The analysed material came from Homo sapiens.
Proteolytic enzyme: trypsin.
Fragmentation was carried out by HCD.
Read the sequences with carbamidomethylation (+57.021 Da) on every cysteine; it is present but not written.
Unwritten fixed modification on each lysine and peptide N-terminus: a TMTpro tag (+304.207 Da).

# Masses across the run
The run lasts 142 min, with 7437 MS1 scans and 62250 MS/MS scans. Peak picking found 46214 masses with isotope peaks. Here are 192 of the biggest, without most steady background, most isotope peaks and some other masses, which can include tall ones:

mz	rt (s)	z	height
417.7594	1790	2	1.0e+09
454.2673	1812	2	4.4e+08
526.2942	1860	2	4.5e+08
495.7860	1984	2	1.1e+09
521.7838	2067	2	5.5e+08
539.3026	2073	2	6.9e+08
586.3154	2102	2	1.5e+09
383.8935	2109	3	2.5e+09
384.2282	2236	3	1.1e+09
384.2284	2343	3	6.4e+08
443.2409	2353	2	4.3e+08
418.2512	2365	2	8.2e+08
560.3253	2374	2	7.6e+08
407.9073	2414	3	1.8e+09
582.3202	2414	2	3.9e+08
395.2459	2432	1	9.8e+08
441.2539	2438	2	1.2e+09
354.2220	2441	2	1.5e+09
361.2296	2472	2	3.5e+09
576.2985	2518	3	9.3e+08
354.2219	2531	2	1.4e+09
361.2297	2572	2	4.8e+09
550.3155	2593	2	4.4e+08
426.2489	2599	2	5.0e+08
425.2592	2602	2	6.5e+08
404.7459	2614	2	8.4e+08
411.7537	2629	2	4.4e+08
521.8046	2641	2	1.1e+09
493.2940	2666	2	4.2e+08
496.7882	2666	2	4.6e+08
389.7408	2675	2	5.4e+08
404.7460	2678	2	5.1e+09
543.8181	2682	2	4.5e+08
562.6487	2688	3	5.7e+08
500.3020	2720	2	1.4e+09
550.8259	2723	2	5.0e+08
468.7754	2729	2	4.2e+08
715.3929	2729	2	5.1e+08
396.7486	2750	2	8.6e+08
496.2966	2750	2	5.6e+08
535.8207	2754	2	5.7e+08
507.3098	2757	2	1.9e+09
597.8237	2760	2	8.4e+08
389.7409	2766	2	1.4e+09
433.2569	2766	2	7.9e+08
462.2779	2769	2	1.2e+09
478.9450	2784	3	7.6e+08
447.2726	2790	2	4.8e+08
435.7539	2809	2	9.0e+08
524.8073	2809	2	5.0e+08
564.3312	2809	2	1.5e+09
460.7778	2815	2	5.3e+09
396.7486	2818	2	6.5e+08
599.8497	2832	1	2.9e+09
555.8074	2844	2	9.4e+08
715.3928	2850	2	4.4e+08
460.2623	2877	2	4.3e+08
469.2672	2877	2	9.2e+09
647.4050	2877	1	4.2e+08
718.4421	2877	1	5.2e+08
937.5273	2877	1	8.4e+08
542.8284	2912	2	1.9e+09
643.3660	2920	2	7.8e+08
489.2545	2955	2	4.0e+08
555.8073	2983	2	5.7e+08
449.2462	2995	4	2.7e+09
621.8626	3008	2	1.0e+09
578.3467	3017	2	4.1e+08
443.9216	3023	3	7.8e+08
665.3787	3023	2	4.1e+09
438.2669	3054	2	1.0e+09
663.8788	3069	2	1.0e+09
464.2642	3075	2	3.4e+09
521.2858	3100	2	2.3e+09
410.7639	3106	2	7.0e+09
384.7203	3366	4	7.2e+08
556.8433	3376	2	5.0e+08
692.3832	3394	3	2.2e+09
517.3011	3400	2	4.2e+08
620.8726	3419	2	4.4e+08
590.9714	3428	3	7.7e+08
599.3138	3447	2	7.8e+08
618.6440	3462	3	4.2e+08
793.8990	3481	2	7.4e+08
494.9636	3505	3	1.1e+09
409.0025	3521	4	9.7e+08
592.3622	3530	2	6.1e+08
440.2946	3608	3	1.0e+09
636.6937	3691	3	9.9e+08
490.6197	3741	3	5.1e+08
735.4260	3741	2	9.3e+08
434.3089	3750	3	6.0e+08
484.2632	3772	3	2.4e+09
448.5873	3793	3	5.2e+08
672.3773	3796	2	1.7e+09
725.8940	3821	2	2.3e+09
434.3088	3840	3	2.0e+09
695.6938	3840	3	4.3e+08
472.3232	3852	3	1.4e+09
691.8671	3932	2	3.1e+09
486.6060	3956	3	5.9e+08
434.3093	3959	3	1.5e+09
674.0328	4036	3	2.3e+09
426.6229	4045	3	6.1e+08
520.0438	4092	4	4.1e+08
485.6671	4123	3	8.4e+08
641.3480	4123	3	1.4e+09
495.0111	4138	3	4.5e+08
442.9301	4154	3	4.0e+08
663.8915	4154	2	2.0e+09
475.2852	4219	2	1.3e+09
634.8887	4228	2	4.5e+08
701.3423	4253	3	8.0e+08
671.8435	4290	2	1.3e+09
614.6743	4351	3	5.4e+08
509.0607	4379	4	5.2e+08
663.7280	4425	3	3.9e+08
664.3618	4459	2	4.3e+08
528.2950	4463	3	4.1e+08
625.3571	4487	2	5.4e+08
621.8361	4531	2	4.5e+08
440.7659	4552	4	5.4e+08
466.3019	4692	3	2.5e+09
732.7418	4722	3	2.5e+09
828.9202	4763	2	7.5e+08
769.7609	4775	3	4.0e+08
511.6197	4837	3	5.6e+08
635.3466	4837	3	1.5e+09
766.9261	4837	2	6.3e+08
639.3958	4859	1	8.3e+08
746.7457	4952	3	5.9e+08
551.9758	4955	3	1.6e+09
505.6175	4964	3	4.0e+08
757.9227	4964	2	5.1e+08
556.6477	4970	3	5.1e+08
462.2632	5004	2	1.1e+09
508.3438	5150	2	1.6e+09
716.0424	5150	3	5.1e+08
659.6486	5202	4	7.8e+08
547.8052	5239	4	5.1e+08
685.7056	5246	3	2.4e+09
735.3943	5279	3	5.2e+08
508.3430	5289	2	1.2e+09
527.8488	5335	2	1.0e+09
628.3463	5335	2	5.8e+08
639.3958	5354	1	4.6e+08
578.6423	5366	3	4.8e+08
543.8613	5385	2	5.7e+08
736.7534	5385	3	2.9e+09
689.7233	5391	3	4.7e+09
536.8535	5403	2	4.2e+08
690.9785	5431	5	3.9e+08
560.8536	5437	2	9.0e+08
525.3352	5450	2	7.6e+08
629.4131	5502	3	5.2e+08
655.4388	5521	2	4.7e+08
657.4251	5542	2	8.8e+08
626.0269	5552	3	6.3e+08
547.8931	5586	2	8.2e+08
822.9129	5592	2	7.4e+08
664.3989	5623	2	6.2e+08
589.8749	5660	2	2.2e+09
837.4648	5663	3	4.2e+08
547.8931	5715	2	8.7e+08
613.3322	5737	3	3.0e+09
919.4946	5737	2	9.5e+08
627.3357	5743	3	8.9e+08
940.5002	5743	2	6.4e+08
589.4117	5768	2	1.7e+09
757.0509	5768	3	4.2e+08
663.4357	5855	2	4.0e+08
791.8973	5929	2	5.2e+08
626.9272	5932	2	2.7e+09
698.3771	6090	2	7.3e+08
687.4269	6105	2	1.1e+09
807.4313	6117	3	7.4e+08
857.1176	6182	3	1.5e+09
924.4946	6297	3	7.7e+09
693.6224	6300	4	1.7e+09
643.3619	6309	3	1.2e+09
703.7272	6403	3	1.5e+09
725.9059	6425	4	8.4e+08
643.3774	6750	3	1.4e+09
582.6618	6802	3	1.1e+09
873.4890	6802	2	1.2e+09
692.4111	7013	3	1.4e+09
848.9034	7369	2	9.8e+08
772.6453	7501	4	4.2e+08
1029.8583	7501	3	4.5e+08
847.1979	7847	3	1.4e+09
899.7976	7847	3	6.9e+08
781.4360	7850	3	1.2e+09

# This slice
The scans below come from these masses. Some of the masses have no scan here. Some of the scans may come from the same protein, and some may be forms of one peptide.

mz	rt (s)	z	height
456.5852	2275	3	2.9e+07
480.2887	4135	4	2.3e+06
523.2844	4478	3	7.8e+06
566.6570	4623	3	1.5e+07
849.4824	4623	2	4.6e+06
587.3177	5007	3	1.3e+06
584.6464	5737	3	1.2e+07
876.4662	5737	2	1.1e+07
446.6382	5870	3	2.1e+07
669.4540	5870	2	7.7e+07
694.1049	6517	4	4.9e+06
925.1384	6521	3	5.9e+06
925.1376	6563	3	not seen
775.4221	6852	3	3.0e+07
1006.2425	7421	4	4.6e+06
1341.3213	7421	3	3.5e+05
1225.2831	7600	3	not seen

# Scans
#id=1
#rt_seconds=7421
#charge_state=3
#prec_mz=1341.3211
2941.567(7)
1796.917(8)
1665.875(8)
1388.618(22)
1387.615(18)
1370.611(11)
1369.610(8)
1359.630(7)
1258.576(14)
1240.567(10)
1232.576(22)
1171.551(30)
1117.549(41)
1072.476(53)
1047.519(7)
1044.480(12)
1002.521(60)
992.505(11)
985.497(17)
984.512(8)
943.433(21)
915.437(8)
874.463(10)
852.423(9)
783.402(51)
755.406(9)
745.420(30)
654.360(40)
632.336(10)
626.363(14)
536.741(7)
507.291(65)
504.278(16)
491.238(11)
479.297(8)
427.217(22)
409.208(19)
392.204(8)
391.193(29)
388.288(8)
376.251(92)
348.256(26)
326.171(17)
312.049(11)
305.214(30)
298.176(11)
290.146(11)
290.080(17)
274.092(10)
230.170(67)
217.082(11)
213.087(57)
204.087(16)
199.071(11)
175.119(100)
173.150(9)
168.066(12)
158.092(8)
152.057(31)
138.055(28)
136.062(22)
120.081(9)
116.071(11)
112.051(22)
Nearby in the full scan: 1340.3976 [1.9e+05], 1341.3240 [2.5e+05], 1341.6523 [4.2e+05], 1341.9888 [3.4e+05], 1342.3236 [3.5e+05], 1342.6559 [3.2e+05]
Leading candidate: AMFECEVSEPDITVQWMKDDQELQITDR
Confidence: near certain
From: Titin (TTN, Q8WZ42)
Interpreted peaks:
- y(1)+, 175.119
- b(1)+, 376.251
- b(2)+, 507.291
- y(8)+, 1002.521
- PD internal, 213.087
- b(6)+, 1072.476
- b(4)+, 783.402
- y(9)+, 1117.549
- b(3)+, 654.360
- y(6)+, 745.420
- whole tag, 305.214
- b(7)+, 1171.551
- y(3)+, 391.193
- a(1)+, 348.256
- b(9)+ M+1, 1388.618
- y(10)+, 1232.576
- PDIT internal, 427.217
- b(5)+, 943.433
- b(9)+, 1387.615
- PDI internal, 326.171
- y(8)-NH3+, 985.497
- EC internal, 290.080
- y(4)+, 504.278
- a(3)+, 626.363
- b(8)+, 1258.576
- a(6)+, 1044.480
- SE-H2O internal, 199.071
- b(9)-H2O+ M+1, 1370.611
- y(2)+, 290.146
- SE internal, 217.082
- y(7)+, 874.463
- y(5)+, 632.336
- b(8)-H2O+, 1240.567
- a(4)+, 755.406
- F immonium, 120.081
- y(8)-H2O+, 984.512
- y(1)-NH3+, 158.092
- a(2)+, 479.297
- a(5)+, 915.437
- b(9)-H2O+, 1369.610
- a(9)+, 1359.630

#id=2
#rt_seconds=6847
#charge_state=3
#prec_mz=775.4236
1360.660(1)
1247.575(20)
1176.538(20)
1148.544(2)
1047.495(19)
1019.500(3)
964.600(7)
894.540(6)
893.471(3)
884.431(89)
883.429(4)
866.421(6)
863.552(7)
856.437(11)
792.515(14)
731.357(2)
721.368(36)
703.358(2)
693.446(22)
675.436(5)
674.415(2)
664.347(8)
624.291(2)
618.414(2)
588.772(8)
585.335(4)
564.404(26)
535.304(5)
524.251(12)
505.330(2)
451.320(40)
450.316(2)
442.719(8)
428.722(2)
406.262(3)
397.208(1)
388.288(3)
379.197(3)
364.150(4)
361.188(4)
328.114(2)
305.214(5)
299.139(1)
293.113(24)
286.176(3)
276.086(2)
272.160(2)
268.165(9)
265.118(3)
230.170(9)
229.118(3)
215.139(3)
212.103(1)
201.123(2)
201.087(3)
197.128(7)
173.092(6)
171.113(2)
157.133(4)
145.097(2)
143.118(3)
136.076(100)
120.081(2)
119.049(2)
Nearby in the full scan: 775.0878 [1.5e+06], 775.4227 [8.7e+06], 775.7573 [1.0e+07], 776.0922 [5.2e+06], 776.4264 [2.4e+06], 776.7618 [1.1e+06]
Leading candidate: TEEGYYEAITAVELK
Confidence: near certain
From: Titin (TTN, Q8WZ42)
Interpreted peaks:
- Y immonium, 136.076
- b(5)+, 884.431
- y(1)+, 451.320
- b(4)+, 721.368
- y(2)+, 564.404
- YE internal, 293.113
- y(3)+, 693.446
- b(8)+, 1247.575
- b(7)+, 1176.538
- b(6)+, 1047.495
- y(4)+, 792.515
- a(5)+, 856.437
- AIT-H2O internal, 268.165
- b(3)+, 664.347
- IT-H2O internal, 197.128
- y(6)+, 964.600
- y(5)+, 863.552
- b(5)-H2O+, 866.421
- TA internal, 173.092
- b(2)+, 535.304
- whole tag, 305.214
- y(3)-H2O+, 675.436
- YEA internal, 364.150
- IT internal, 215.139
- VE internal, 229.118
- YE-CO internal, 265.118
- AIT internal, 286.176
- b(1)+, 406.262
- EA internal, 201.087
- AV-CO internal, 143.118
- a(6)+, 1019.500
- AV internal, 171.113
- TA-CO internal, 145.097
- a(7)+, 1148.544
- b(4)-H2O+, 703.358
- TAV internal, 272.160
- VE-CO internal, 201.123
- b(9)+, 1360.660

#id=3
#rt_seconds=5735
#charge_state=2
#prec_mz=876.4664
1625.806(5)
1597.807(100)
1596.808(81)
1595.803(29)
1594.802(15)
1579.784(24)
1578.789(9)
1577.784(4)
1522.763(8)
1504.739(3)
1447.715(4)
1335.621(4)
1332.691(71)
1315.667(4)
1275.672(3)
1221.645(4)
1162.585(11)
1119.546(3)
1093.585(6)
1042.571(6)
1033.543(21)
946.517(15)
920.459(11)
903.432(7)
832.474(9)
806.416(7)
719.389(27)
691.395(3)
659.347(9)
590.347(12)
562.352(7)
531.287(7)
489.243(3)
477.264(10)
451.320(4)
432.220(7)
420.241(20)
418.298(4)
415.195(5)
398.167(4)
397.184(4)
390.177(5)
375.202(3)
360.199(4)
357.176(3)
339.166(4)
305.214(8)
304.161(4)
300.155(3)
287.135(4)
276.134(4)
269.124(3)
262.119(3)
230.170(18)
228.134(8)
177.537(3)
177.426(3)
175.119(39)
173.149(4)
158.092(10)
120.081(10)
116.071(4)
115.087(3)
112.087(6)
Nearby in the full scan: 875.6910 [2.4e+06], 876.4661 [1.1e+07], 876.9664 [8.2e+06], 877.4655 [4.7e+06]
Leading candidate: DGIEINFQVQER
Confidence: near certain
From: Titin (TTN, Q8WZ42)
Interpreted peaks:
- y(11)+, 1332.691
- y(1)+, 175.119
- b(4)+, 719.389
- y(8)+, 1033.543
- b(1)+, 420.241
- b(6)+, 946.517
- b(3)+, 590.347
- y(7)+, 920.459
- y(9)+, 1162.585
- F immonium, 120.081
- b(2)+, 477.264
- y(1)-NH3+, 158.092
- b(5)+, 832.474
- y(5)+, 659.347
- IN internal, 228.134
- whole tag, 305.214
- y(6)+, 806.416
- y(3)+, 432.220
- a(3)+, 562.352
- y(7)-NH3+, 903.432
- y(4)+, 531.287
- R-NH3 immonium, 112.087
- b(7)+, 1093.585
- NFQ internal, 390.177
- y(3)-NH3+, 415.195
- FQ internal, 276.134
- b(8)+, 1221.645
- y(11)-NH3+, 1315.667
- y(2)+, 304.161
- y(2)-NH3+, 287.135
- EIN-H2O internal, 339.166
- INF internal, 375.202
- EIN internal, 357.176
- y(10)+, 1275.672
- a(4)+, 691.395
- NF internal, 262.119
- NFQV internal, 489.243
- GIE internal, 300.155

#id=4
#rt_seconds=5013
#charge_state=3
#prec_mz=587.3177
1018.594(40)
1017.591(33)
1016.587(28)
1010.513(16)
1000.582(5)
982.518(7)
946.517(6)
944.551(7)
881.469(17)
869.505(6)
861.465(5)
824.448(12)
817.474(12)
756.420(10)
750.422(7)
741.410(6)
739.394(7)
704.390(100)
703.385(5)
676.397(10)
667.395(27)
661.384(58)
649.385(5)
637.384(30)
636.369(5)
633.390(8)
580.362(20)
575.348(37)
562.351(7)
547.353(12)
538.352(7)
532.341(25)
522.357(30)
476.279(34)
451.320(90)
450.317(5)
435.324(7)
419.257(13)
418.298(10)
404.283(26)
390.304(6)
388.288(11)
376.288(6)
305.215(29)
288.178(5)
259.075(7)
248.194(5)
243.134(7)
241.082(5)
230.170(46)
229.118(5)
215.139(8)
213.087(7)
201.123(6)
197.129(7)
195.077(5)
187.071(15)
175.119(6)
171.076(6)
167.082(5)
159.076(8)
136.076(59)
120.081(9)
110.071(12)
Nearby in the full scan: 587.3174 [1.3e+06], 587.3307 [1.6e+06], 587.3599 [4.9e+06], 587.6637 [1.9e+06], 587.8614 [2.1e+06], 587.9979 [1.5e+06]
Leading candidate: NGVEIEM[Oxidation]SEK
Confidence: near certain
From: Titin (TTN, Q8WZ42)
Interpreted peaks:
- b(4)+, 704.390
- y(1)+, 451.320
- b(3)+, 575.348
- b(2)+, 476.279
- whole tag, 305.215
- y(3)+, 667.395
- y(2)+, 580.362
- b(1)+, 419.257
- a(3)+, 547.353
- b(5)+, 817.474
- a(4)+, 676.397
- y(2)-H2O+, 562.351
- b(6)+, 946.517
- y(3)-H2O+, 649.385

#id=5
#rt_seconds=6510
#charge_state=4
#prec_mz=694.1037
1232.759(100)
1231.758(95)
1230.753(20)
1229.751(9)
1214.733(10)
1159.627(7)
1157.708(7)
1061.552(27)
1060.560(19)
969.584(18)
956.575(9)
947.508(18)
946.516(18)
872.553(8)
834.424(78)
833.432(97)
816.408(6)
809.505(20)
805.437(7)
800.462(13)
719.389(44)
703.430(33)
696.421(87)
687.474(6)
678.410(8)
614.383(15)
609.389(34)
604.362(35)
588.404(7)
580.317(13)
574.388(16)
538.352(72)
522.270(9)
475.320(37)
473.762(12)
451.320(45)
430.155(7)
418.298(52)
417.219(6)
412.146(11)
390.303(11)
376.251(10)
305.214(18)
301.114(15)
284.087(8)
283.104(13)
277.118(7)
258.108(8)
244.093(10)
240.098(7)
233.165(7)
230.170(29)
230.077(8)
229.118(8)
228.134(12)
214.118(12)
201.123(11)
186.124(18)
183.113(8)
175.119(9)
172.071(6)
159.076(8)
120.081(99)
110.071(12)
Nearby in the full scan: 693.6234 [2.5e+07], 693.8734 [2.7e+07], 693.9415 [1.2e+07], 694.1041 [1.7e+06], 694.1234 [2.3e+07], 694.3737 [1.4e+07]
Leading candidate: AVVEFEVNEDDVDAHWYK
Confidence: very likely
From: Titin (TTN, Q8WZ42)
Interpreted peaks:
- F immonium, 120.081
- y(1)+, 451.320
- b(2)+, 475.320
- b(4)+, 703.430
- whole tag, 305.214
- b(3)+, 574.388
- y(2)+, 614.383
- y(3)+, 800.462
- H immonium, 110.071
- b(1)+, 376.251
Another precursor seems to contribute: LGEDNINVVEGNEQFISASK, 4+, precursor 693.62. Ions: y(2)+ 538.352, b(3)+ 604.362, y(3)+ 609.389, y(4)+ 696.421, b(4)+ 719.389, y(5)+ 809.505, b(5)+ 833.432, b(6)+ 946.516, y(6)+ 956.575, b(7)+ 1060.560, b(8)+ 1159.627

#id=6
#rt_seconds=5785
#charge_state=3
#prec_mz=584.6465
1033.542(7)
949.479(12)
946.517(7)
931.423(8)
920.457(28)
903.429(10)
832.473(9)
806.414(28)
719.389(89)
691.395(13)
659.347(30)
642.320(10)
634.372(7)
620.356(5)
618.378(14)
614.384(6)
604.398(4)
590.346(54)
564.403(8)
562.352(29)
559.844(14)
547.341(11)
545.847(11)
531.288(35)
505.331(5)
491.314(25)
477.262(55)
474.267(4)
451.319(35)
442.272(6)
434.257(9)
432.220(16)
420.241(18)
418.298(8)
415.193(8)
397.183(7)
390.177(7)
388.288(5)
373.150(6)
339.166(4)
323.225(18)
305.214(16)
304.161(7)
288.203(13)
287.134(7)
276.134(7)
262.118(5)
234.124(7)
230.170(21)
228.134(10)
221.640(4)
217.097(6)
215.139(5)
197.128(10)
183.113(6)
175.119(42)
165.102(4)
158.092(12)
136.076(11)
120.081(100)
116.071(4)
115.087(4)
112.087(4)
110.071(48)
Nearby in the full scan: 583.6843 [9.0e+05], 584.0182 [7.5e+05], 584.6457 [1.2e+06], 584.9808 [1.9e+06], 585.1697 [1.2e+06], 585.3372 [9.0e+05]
Same neutral mass as scan 3, in a different charge state. The peaks in common include that scan's y(1)+, y(2)+, y(3)+, y(4)+, y(5)+, y(6)+, y(7)+ and y(8)+.
Leading candidate: DGIEINFQVQER
Confidence: near certain
From: Titin (TTN, Q8WZ42)
Interpreted peaks:
- F immonium, 120.081
- b(4)+, 719.389
- b(2)+, 477.262
- b(3)+, 590.346
- y(1)+, 175.119
- y(4)+, 531.288
- y(5)+, 659.347
- a(3)+, 562.352
- y(7)+, 920.457
- y(6)+, 806.414
- b(1)+, 420.241
- whole tag, 305.214
- y(3)+, 432.220
- a(4)+, 691.395
- y(1)-NH3+, 158.092
- y(5)-NH3+, 642.320
- IN internal, 228.134
- y(7)-NH3+, 903.429
- b(5)+, 832.473
- y(3)-NH3+, 415.193
- FQ internal, 276.134
- b(6)+, 946.517
- y(2)+, 304.161
- y(8)+, 1033.542
- NF-CO internal, 234.124
- y(2)-NH3+, 287.134
- NFQ internal, 390.177
- NF internal, 262.118
- R-NH3 immonium, 112.087

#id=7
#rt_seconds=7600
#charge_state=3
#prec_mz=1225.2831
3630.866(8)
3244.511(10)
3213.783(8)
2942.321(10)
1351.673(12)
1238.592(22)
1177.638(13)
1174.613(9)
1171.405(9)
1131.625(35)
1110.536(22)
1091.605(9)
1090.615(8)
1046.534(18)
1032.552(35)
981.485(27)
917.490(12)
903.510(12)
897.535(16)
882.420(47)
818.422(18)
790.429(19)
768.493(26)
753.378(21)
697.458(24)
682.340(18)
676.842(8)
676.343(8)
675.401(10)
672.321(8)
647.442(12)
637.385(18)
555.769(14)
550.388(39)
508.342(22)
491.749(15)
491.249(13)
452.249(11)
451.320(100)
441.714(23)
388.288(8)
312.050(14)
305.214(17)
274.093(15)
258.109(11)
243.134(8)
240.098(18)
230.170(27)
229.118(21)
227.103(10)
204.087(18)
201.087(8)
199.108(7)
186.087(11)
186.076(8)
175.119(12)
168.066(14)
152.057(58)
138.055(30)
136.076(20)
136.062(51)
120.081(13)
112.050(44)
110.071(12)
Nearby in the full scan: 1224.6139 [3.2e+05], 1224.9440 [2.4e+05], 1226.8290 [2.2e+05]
Leading candidate: ELQDIEVPESYSGELECIVSPENIEGK selected as M+2
Confidence: likely
Also possible: ELQDIEVPESYSGELECIVSPEN[Deamidated]IEGK selected as M+1 (long shot)
From: Titin (TTN, Q8WZ42)
Interpreted peaks for the leading candidate:
- y(1)+, 451.320
- b(7)+, 1131.625
- b(6)+, 1032.552
- y(2)+, 508.342
- Y immonium, 136.076
- b(4)+, 790.429
- y(3)+, 637.385
- whole tag, 305.214
- y(8)+, 1177.638
- b(5)+, 903.510
- b(3)+, 675.401
- y(7)+, 1090.615

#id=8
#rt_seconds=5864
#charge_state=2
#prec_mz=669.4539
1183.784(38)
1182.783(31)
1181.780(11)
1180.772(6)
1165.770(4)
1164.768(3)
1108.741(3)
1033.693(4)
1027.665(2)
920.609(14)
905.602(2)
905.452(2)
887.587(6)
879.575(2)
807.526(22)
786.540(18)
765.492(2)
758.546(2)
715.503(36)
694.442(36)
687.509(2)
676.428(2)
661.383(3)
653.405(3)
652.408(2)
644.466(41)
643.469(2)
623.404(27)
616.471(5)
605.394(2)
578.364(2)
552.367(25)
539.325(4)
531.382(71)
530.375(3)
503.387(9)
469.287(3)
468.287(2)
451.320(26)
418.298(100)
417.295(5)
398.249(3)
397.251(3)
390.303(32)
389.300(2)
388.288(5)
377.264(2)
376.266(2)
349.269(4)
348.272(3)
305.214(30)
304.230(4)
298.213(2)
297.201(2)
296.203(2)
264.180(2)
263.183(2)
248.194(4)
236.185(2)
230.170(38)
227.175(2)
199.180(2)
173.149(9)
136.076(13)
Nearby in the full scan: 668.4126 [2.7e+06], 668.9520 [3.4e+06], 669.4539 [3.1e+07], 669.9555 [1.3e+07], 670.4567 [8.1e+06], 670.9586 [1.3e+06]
Leading candidate: LIIAATK
Confidence: near certain
From: Titin (TTN, Q8WZ42)
Interpreted peaks:
- b(1)+, 418.298
- b(2)+, 531.382
- b(3)+, 644.466
- y(4)+, 694.442
- b(4)+, 715.503
- a(1)+, 390.303
- whole tag, 305.214
- y(3)+, 623.404
- y(1)+, 451.320
- y(2)+, 552.367
- y(5)+, 807.526
- b(5)+, 786.540
- y(6)+, 920.609
- a(2)+, 503.387
- b(6)+, 887.587
- a(3)+, 616.471
- II-CO internal, 199.180
- y(4)-H2O+, 676.428
- a(4)+, 687.509
- II internal, 227.175
- a(5)+, 758.546
- y(3)-H2O+, 605.394
- IIA internal, 298.213

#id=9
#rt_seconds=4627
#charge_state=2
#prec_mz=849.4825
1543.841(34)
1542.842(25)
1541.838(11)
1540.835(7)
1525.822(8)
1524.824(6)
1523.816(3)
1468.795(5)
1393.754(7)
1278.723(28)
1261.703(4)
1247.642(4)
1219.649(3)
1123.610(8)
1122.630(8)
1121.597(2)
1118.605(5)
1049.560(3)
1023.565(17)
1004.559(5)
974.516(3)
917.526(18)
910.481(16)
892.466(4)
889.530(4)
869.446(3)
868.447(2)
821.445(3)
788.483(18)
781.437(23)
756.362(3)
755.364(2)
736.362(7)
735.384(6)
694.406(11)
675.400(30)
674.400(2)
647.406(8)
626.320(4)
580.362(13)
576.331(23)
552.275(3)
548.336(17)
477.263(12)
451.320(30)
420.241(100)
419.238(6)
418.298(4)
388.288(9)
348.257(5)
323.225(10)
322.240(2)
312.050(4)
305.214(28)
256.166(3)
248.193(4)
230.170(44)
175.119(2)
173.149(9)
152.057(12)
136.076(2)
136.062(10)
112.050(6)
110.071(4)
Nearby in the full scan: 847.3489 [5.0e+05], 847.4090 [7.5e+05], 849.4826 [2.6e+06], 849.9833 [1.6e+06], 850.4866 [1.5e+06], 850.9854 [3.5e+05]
Leading candidate: N[Deamidated]GVVLESNEK
Confidence: near certain
From: Titin (TTN, Q8WZ42)
Interpreted peaks:
- b(1)+, 420.241
- b(4)+, 675.400
- y(1)+, 451.320
- whole tag, 305.214
- y(9)+, 1278.723
- b(3)+, 576.331
- y(4)+, 781.437
- b(6)+, 917.526
- b(5)+, 788.483
- a(3)+, 548.336
- y(6)+, 1023.565
- y(5)+, 910.481
- y(2)+, 580.362
- b(2)+, 477.263
- y(3)+, 694.406
- a(4)+, 647.406
- y(7)+, 1122.630
- b(8)+, 1118.605
- b(7)+, 1004.559
- b(9)+, 1247.642
- a(6)+, 889.530
- y(9)-NH3+, 1261.703
- y(5)-H2O+, 892.466
- a(9)+, 1219.649
- GVV internal, 256.166

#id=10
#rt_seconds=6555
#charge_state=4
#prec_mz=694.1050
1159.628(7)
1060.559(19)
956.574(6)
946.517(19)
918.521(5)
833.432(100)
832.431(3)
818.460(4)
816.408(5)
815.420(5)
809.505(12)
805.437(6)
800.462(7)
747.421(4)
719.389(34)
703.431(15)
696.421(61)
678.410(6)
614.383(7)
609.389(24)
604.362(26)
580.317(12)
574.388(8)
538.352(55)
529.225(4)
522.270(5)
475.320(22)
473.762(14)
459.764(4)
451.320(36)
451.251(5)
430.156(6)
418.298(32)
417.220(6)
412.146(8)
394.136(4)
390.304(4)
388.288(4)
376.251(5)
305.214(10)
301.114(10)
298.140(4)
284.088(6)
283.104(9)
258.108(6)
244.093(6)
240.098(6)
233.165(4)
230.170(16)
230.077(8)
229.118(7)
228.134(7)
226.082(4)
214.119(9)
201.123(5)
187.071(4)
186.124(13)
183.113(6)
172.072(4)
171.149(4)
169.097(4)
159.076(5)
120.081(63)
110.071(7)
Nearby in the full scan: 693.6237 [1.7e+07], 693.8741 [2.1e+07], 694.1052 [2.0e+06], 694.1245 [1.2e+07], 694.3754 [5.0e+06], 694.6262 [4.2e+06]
Same precursor as scan 5. Recurring here: that scan's b(1)+, b(2)+, b(3)+, b(4)+, y(1)+, y(2)+ and y(3)+.
Leading candidate: AVVEFEVNEDDVDAHWYK
Confidence: very likely
From: Titin (TTN, Q8WZ42)
Interpreted peaks:
- F immonium, 120.081
- y(1)+, 451.320
- b(2)+, 475.320
- b(4)+, 703.431
- whole tag, 305.214
- b(3)+, 574.388
- y(2)+, 614.383
- H immonium, 110.071
- y(3)+, 800.462
- b(1)+, 376.251
Another precursor seems to contribute: LGEDNINVVEGNEQFISASK, 4+, precursor 693.62. Ions: y(2)+ 538.352, b(3)+ 604.362, y(3)+ 609.389, y(4)+ 696.421, b(4)+ 719.389, y(5)+ 809.505, b(5)+ 833.432, b(6)+ 946.517, y(6)+ 956.574, b(7)+ 1060.559, b(8)+ 1159.628

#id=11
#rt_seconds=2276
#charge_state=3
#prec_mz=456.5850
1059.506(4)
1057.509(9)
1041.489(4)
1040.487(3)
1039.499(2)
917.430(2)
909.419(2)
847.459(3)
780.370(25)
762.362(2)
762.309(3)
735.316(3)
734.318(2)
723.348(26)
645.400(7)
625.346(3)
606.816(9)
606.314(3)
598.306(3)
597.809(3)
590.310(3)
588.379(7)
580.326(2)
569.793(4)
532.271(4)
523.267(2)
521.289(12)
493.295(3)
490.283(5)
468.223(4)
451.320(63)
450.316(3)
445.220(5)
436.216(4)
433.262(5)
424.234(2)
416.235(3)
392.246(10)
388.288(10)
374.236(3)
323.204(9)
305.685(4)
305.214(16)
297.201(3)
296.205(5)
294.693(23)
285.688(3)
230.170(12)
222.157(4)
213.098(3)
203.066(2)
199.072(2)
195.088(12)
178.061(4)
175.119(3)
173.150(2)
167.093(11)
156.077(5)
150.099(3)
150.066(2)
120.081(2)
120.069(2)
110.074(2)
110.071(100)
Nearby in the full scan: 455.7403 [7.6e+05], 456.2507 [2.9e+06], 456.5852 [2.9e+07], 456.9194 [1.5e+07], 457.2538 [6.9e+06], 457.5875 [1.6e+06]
Leading candidate: SESDGHK
Confidence: near certain
From: Titin (TTN, Q8WZ42)
Interpreted peaks:
- H immonium, 110.071
- y(1)+, 451.320
- b(4)+, 723.348
- b(5)+, 780.370
- y(2)++, 294.693
- whole tag, 305.214
- GH internal, 195.088
- b(2)+, 521.289
- GH-CO internal, 167.093
- b(1)+, 392.246
- y(3)++, 323.204
- y(2)+, 588.379
- y(3)+, 645.400
- a(2)+, 493.295
- b(3)-H2O+, 590.310
- y(5)+, 847.459
- b(6)+, 917.430
- b(5)-H2O+, 762.362
- y(5)++, 424.234
- SD internal, 203.066
- a(3)+, 580.326

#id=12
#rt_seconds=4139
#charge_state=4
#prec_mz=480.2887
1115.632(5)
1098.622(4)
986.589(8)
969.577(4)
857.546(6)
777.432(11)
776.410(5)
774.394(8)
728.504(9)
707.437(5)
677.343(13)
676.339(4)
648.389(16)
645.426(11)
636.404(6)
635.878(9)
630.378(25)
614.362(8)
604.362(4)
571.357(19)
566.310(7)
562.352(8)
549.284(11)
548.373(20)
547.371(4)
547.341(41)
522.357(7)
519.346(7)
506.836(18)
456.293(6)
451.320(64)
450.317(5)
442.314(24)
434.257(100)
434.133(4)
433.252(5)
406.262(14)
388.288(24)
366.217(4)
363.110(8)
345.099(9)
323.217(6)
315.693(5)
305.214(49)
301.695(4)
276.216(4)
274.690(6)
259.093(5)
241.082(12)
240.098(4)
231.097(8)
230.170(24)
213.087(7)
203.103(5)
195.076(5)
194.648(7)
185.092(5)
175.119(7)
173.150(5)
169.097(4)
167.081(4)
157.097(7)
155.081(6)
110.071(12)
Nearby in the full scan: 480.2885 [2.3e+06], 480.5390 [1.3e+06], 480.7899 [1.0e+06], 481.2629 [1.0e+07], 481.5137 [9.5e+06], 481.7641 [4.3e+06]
Leading candidate: ELTEEEKK
Confidence: near certain
From: Titin (TTN, Q8WZ42)
Interpreted peaks:
- b(1)+, 434.257
- y(1)+, 451.320
- whole tag, 305.214
- b(2)+, 547.341
- b(3)-H2O+, 630.378
- y(2)++, 442.314
- y(4)++, 571.357
- y(3)++, 506.836
- b(3)+, 648.389
- a(1)+, 406.262
- EE-H2O internal, 241.082
- b(4)+, 777.432
- y(5)++, 635.878
- y(4)-H2O++, 562.352
- TE internal, 231.097
- a(2)+, 519.346
- TE-H2O internal, 213.087
- EE internal, 259.093
- TE-CO internal, 203.103

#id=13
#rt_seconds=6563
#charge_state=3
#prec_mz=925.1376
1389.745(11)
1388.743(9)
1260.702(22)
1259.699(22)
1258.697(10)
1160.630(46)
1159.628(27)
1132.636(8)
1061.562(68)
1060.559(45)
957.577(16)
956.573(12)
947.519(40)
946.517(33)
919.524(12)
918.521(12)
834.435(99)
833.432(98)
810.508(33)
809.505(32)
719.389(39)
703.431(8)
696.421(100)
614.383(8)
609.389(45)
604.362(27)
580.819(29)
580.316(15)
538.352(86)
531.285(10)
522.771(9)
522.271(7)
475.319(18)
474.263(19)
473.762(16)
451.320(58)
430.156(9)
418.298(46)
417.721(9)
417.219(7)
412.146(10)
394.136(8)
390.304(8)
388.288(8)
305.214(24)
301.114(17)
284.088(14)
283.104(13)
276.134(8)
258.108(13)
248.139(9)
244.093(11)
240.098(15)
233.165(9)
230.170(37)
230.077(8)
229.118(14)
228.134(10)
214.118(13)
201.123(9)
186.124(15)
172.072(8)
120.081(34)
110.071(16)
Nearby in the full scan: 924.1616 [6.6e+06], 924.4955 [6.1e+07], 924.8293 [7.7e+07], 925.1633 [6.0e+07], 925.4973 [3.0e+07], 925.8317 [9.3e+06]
Same neutral mass as scan 10, in a different charge state and at about the same time. The peaks in common include scan 10's b(2)+, b(4)+, y(1)+ and y(2)+.
Leading candidate: AVVEFEVNEDDVDAHWYK
Confidence: toss-up
From: Titin (TTN, Q8WZ42), if the peptide is right
Interpreted peaks:
- y(1)+, 451.320
- F immonium, 120.081
- whole tag, 305.214
- b(2)+, 475.319
- H immonium, 110.071
- y(2)+, 614.383
- b(4)+, 703.431
Another precursor seems to contribute: LGEDNINVVEGNEQFISASK, 3+, precursor 924.49. Ions: y(2)+ 538.352, b(3)+ 604.362, y(3)+ 609.389, y(4)+ 696.421, b(4)+ 719.389, y(5)+ 809.505, b(5)+ 833.432, b(6)+ 946.517, y(6)+ 956.573, b(7)+ 1060.559, b(8)+ 1159.628, b(9)+ 1258.697

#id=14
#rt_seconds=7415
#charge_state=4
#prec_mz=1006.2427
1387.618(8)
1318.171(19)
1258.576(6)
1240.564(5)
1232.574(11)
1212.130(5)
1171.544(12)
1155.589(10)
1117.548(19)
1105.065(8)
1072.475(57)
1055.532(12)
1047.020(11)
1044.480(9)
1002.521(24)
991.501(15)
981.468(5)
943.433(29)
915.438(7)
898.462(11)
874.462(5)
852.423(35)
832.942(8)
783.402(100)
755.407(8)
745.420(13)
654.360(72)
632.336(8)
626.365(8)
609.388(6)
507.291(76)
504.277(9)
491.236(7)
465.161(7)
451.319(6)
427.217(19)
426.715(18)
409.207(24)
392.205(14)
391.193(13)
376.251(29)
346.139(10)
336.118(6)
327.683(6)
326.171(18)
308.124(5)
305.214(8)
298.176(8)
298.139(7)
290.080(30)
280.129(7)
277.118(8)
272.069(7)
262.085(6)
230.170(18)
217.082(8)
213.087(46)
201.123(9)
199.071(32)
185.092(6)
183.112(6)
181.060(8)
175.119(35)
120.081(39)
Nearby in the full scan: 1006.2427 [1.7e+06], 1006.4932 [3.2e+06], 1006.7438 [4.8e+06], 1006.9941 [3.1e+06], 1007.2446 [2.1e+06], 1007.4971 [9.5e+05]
The same neutral mass as scan 1, in a different charge state and at about the same time. Recurring here: scan 1's y(3)+, y(4)+, y(5)+, y(6)+, y(7)+, y(8)+, y(9)+ and y(10)+.
Leading candidate: AMFECEVSEPDITVQWMKDDQELQITDR
Confidence: near certain
From: Titin (TTN, Q8WZ42)
Interpreted peaks:
- b(4)+, 783.402
- b(2)+, 507.291
- b(3)+, 654.360
- b(6)+, 1072.475
- PD internal, 213.087
- F immonium, 120.081
- y(1)+, 175.119
- SE-H2O internal, 199.071
- EC internal, 290.080
- b(5)+, 943.433
- b(1)+, 376.251
- y(8)+, 1002.521
- y(19)++, 1318.171
- PDIT internal, 427.217
- y(9)+, 1117.548
- PDI internal, 326.171
- y(13)++, 991.501
- y(3)+, 391.193
- y(6)+, 745.420
- y(14)++, 1055.532
- b(7)+, 1171.544
- y(10)+, 1232.574
- y(14)-NH3++, 1047.020
- y(12)++, 898.462
- y(16)++, 1155.589
- TV internal, 201.123
- y(4)+, 504.277
- a(6)+, 1044.480
- y(5)+, 632.336
- a(4)+, 755.407
- y(11)++, 832.942
- whole tag, 305.214
- FE internal, 277.118
- a(3)+, 626.365
- SE internal, 217.082
- y(15)++, 1105.065
- b(9)+, 1387.618
- EC-H2O internal, 272.069
- a(5)+, 915.438
- EC-CO internal, 262.085
- PD-CO internal, 185.092
- TV-H2O internal, 183.112
- b(8)+, 1258.576
- b(8)-H2O+, 1240.564
- y(17)++, 1212.130
- y(7)+, 874.462

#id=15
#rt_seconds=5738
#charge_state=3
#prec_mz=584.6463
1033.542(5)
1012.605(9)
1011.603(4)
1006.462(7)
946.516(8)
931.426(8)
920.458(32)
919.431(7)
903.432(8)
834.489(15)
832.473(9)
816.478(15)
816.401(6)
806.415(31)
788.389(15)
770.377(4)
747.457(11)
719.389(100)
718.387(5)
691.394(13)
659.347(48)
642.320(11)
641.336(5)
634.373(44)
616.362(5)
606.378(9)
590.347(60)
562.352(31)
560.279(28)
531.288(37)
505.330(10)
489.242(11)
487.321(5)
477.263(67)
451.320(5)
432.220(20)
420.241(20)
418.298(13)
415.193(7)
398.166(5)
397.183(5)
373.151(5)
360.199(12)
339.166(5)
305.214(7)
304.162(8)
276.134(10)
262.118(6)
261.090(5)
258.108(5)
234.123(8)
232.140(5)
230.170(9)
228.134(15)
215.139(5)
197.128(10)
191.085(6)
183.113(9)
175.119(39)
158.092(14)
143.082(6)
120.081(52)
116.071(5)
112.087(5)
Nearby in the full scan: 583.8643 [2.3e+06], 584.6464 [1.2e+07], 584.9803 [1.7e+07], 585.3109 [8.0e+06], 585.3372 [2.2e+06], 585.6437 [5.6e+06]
Same precursor as scan 6. Recurring here: scan 6's y(1)+, y(2)+, y(3)+, y(4)+, y(5)+, y(6)+, y(7)+ and y(8)+.
Leading candidate: DGIEINFQVQER
Confidence: near certain
From: Titin (TTN, Q8WZ42)
Interpreted peaks:
- b(4)+, 719.389
- b(2)+, 477.263
- b(3)+, 590.347
- F immonium, 120.081
- y(5)+, 659.347
- y(1)+, 175.119
- y(4)+, 531.288
- y(7)+, 920.458
- y(6)+, 806.415
- a(3)+, 562.352
- y(3)+, 432.220
- b(1)+, 420.241
- IN internal, 228.134
- y(1)-NH3+, 158.092
- a(4)+, 691.394
- y(5)-NH3+, 642.320
- NFQV internal, 489.242
- FQ internal, 276.134
- b(5)+, 832.473
- y(7)-NH3+, 903.432
- NF-CO internal, 234.123
- y(2)+, 304.162
- b(6)+, 946.516
- whole tag, 305.214
- y(3)-NH3+, 415.193
- NF internal, 262.118
- y(8)+, 1033.542
- R-NH3 immonium, 112.087
- y(5)-H2O+, 641.336
- QE internal, 258.108

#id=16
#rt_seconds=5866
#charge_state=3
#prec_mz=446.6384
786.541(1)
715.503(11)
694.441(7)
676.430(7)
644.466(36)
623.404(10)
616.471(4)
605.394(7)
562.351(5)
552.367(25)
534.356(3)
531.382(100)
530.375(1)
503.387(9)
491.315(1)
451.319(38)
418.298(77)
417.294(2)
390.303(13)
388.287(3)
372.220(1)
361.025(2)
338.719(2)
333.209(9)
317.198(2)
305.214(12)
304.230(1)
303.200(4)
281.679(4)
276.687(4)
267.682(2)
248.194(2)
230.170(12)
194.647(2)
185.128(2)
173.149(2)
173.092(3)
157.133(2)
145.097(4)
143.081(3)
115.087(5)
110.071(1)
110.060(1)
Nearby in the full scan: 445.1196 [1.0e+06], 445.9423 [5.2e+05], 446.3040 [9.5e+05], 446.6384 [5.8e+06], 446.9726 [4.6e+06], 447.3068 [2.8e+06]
The same neutral mass as scan 8, in a different charge state and at about the same time. The peaks in common include that scan's b(2)+, b(3)+, b(4)+, b(5)+, y(1)+, y(2)+, y(3)+ and y(4)+.
Leading candidate: LIIAATK
Confidence: near certain
From: Titin (TTN, Q8WZ42)
Interpreted peaks:
- b(2)+, 531.382
- b(1)+, 418.298
- y(1)+, 451.319
- b(3)+, 644.466
- y(2)+, 552.367
- a(1)+, 390.303
- whole tag, 305.214
- b(4)+, 715.503
- y(3)+, 623.404
- a(2)+, 503.387
- y(4)-H2O+, 676.430
- y(4)+, 694.441
- y(3)-H2O+, 605.394
- AA-CO internal, 115.087
- y(3)-H2O++, 303.200
- y(2)++, 276.687
- AT-CO internal, 145.097
- a(3)+, 616.471
- AA internal, 143.081
- AT internal, 173.092
- y(2)-H2O+, 534.356
- IA internal, 185.128
- y(2)-H2O++, 267.682
- IA-CO internal, 157.133
- y(4)-H2O++, 338.719
- b(5)+, 786.541

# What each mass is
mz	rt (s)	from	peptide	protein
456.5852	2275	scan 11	SESDGHK	TTN
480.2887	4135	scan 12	ELTEEEKK	TTN
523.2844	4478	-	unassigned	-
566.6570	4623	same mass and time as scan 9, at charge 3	N[Deamidated]GVVLESNEK	TTN
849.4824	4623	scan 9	N[Deamidated]GVVLESNEK	TTN
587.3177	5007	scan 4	NGVEIEM[Oxidation]SEK	TTN
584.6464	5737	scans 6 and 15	DGIEINFQVQER	TTN
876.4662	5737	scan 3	DGIEINFQVQER	TTN
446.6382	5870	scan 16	LIIAATK	TTN
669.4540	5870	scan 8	LIIAATK	TTN
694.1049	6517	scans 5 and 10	AVVEFEVNEDDVDAHWYK	TTN
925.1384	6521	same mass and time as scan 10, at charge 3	AVVEFEVNEDDVDAHWYK	TTN
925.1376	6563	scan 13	AVVEFEVNEDDVDAHWYK (uncertain)	TTN, if the peptide is right
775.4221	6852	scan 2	TEEGYYEAITAVELK	TTN
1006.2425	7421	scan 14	AMFECEVSEPDITVQWMKDDQELQITDR	TTN
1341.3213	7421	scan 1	AMFECEVSEPDITVQWMKDDQELQITDR	TTN
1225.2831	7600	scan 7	ELQDIEVPESYSGELECIVSPENIEGK selected as M+2 (uncertain)	TTN

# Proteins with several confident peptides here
- Scans 1, 2, 3, 4, 5, 6, 7, 8, 9, 10, 11, 12, 14, 15 and 16: 10 peptides of Titin (TTN, Q8WZ42). These scans cover residues 2005-2019, 2044-2051, 2272-2298, 2667-2673, 2676-2682, 2743-2752, 2917-2926, 3075-3102 and 3164-3193 of its 34350 residues. Scan 13 may belong here too.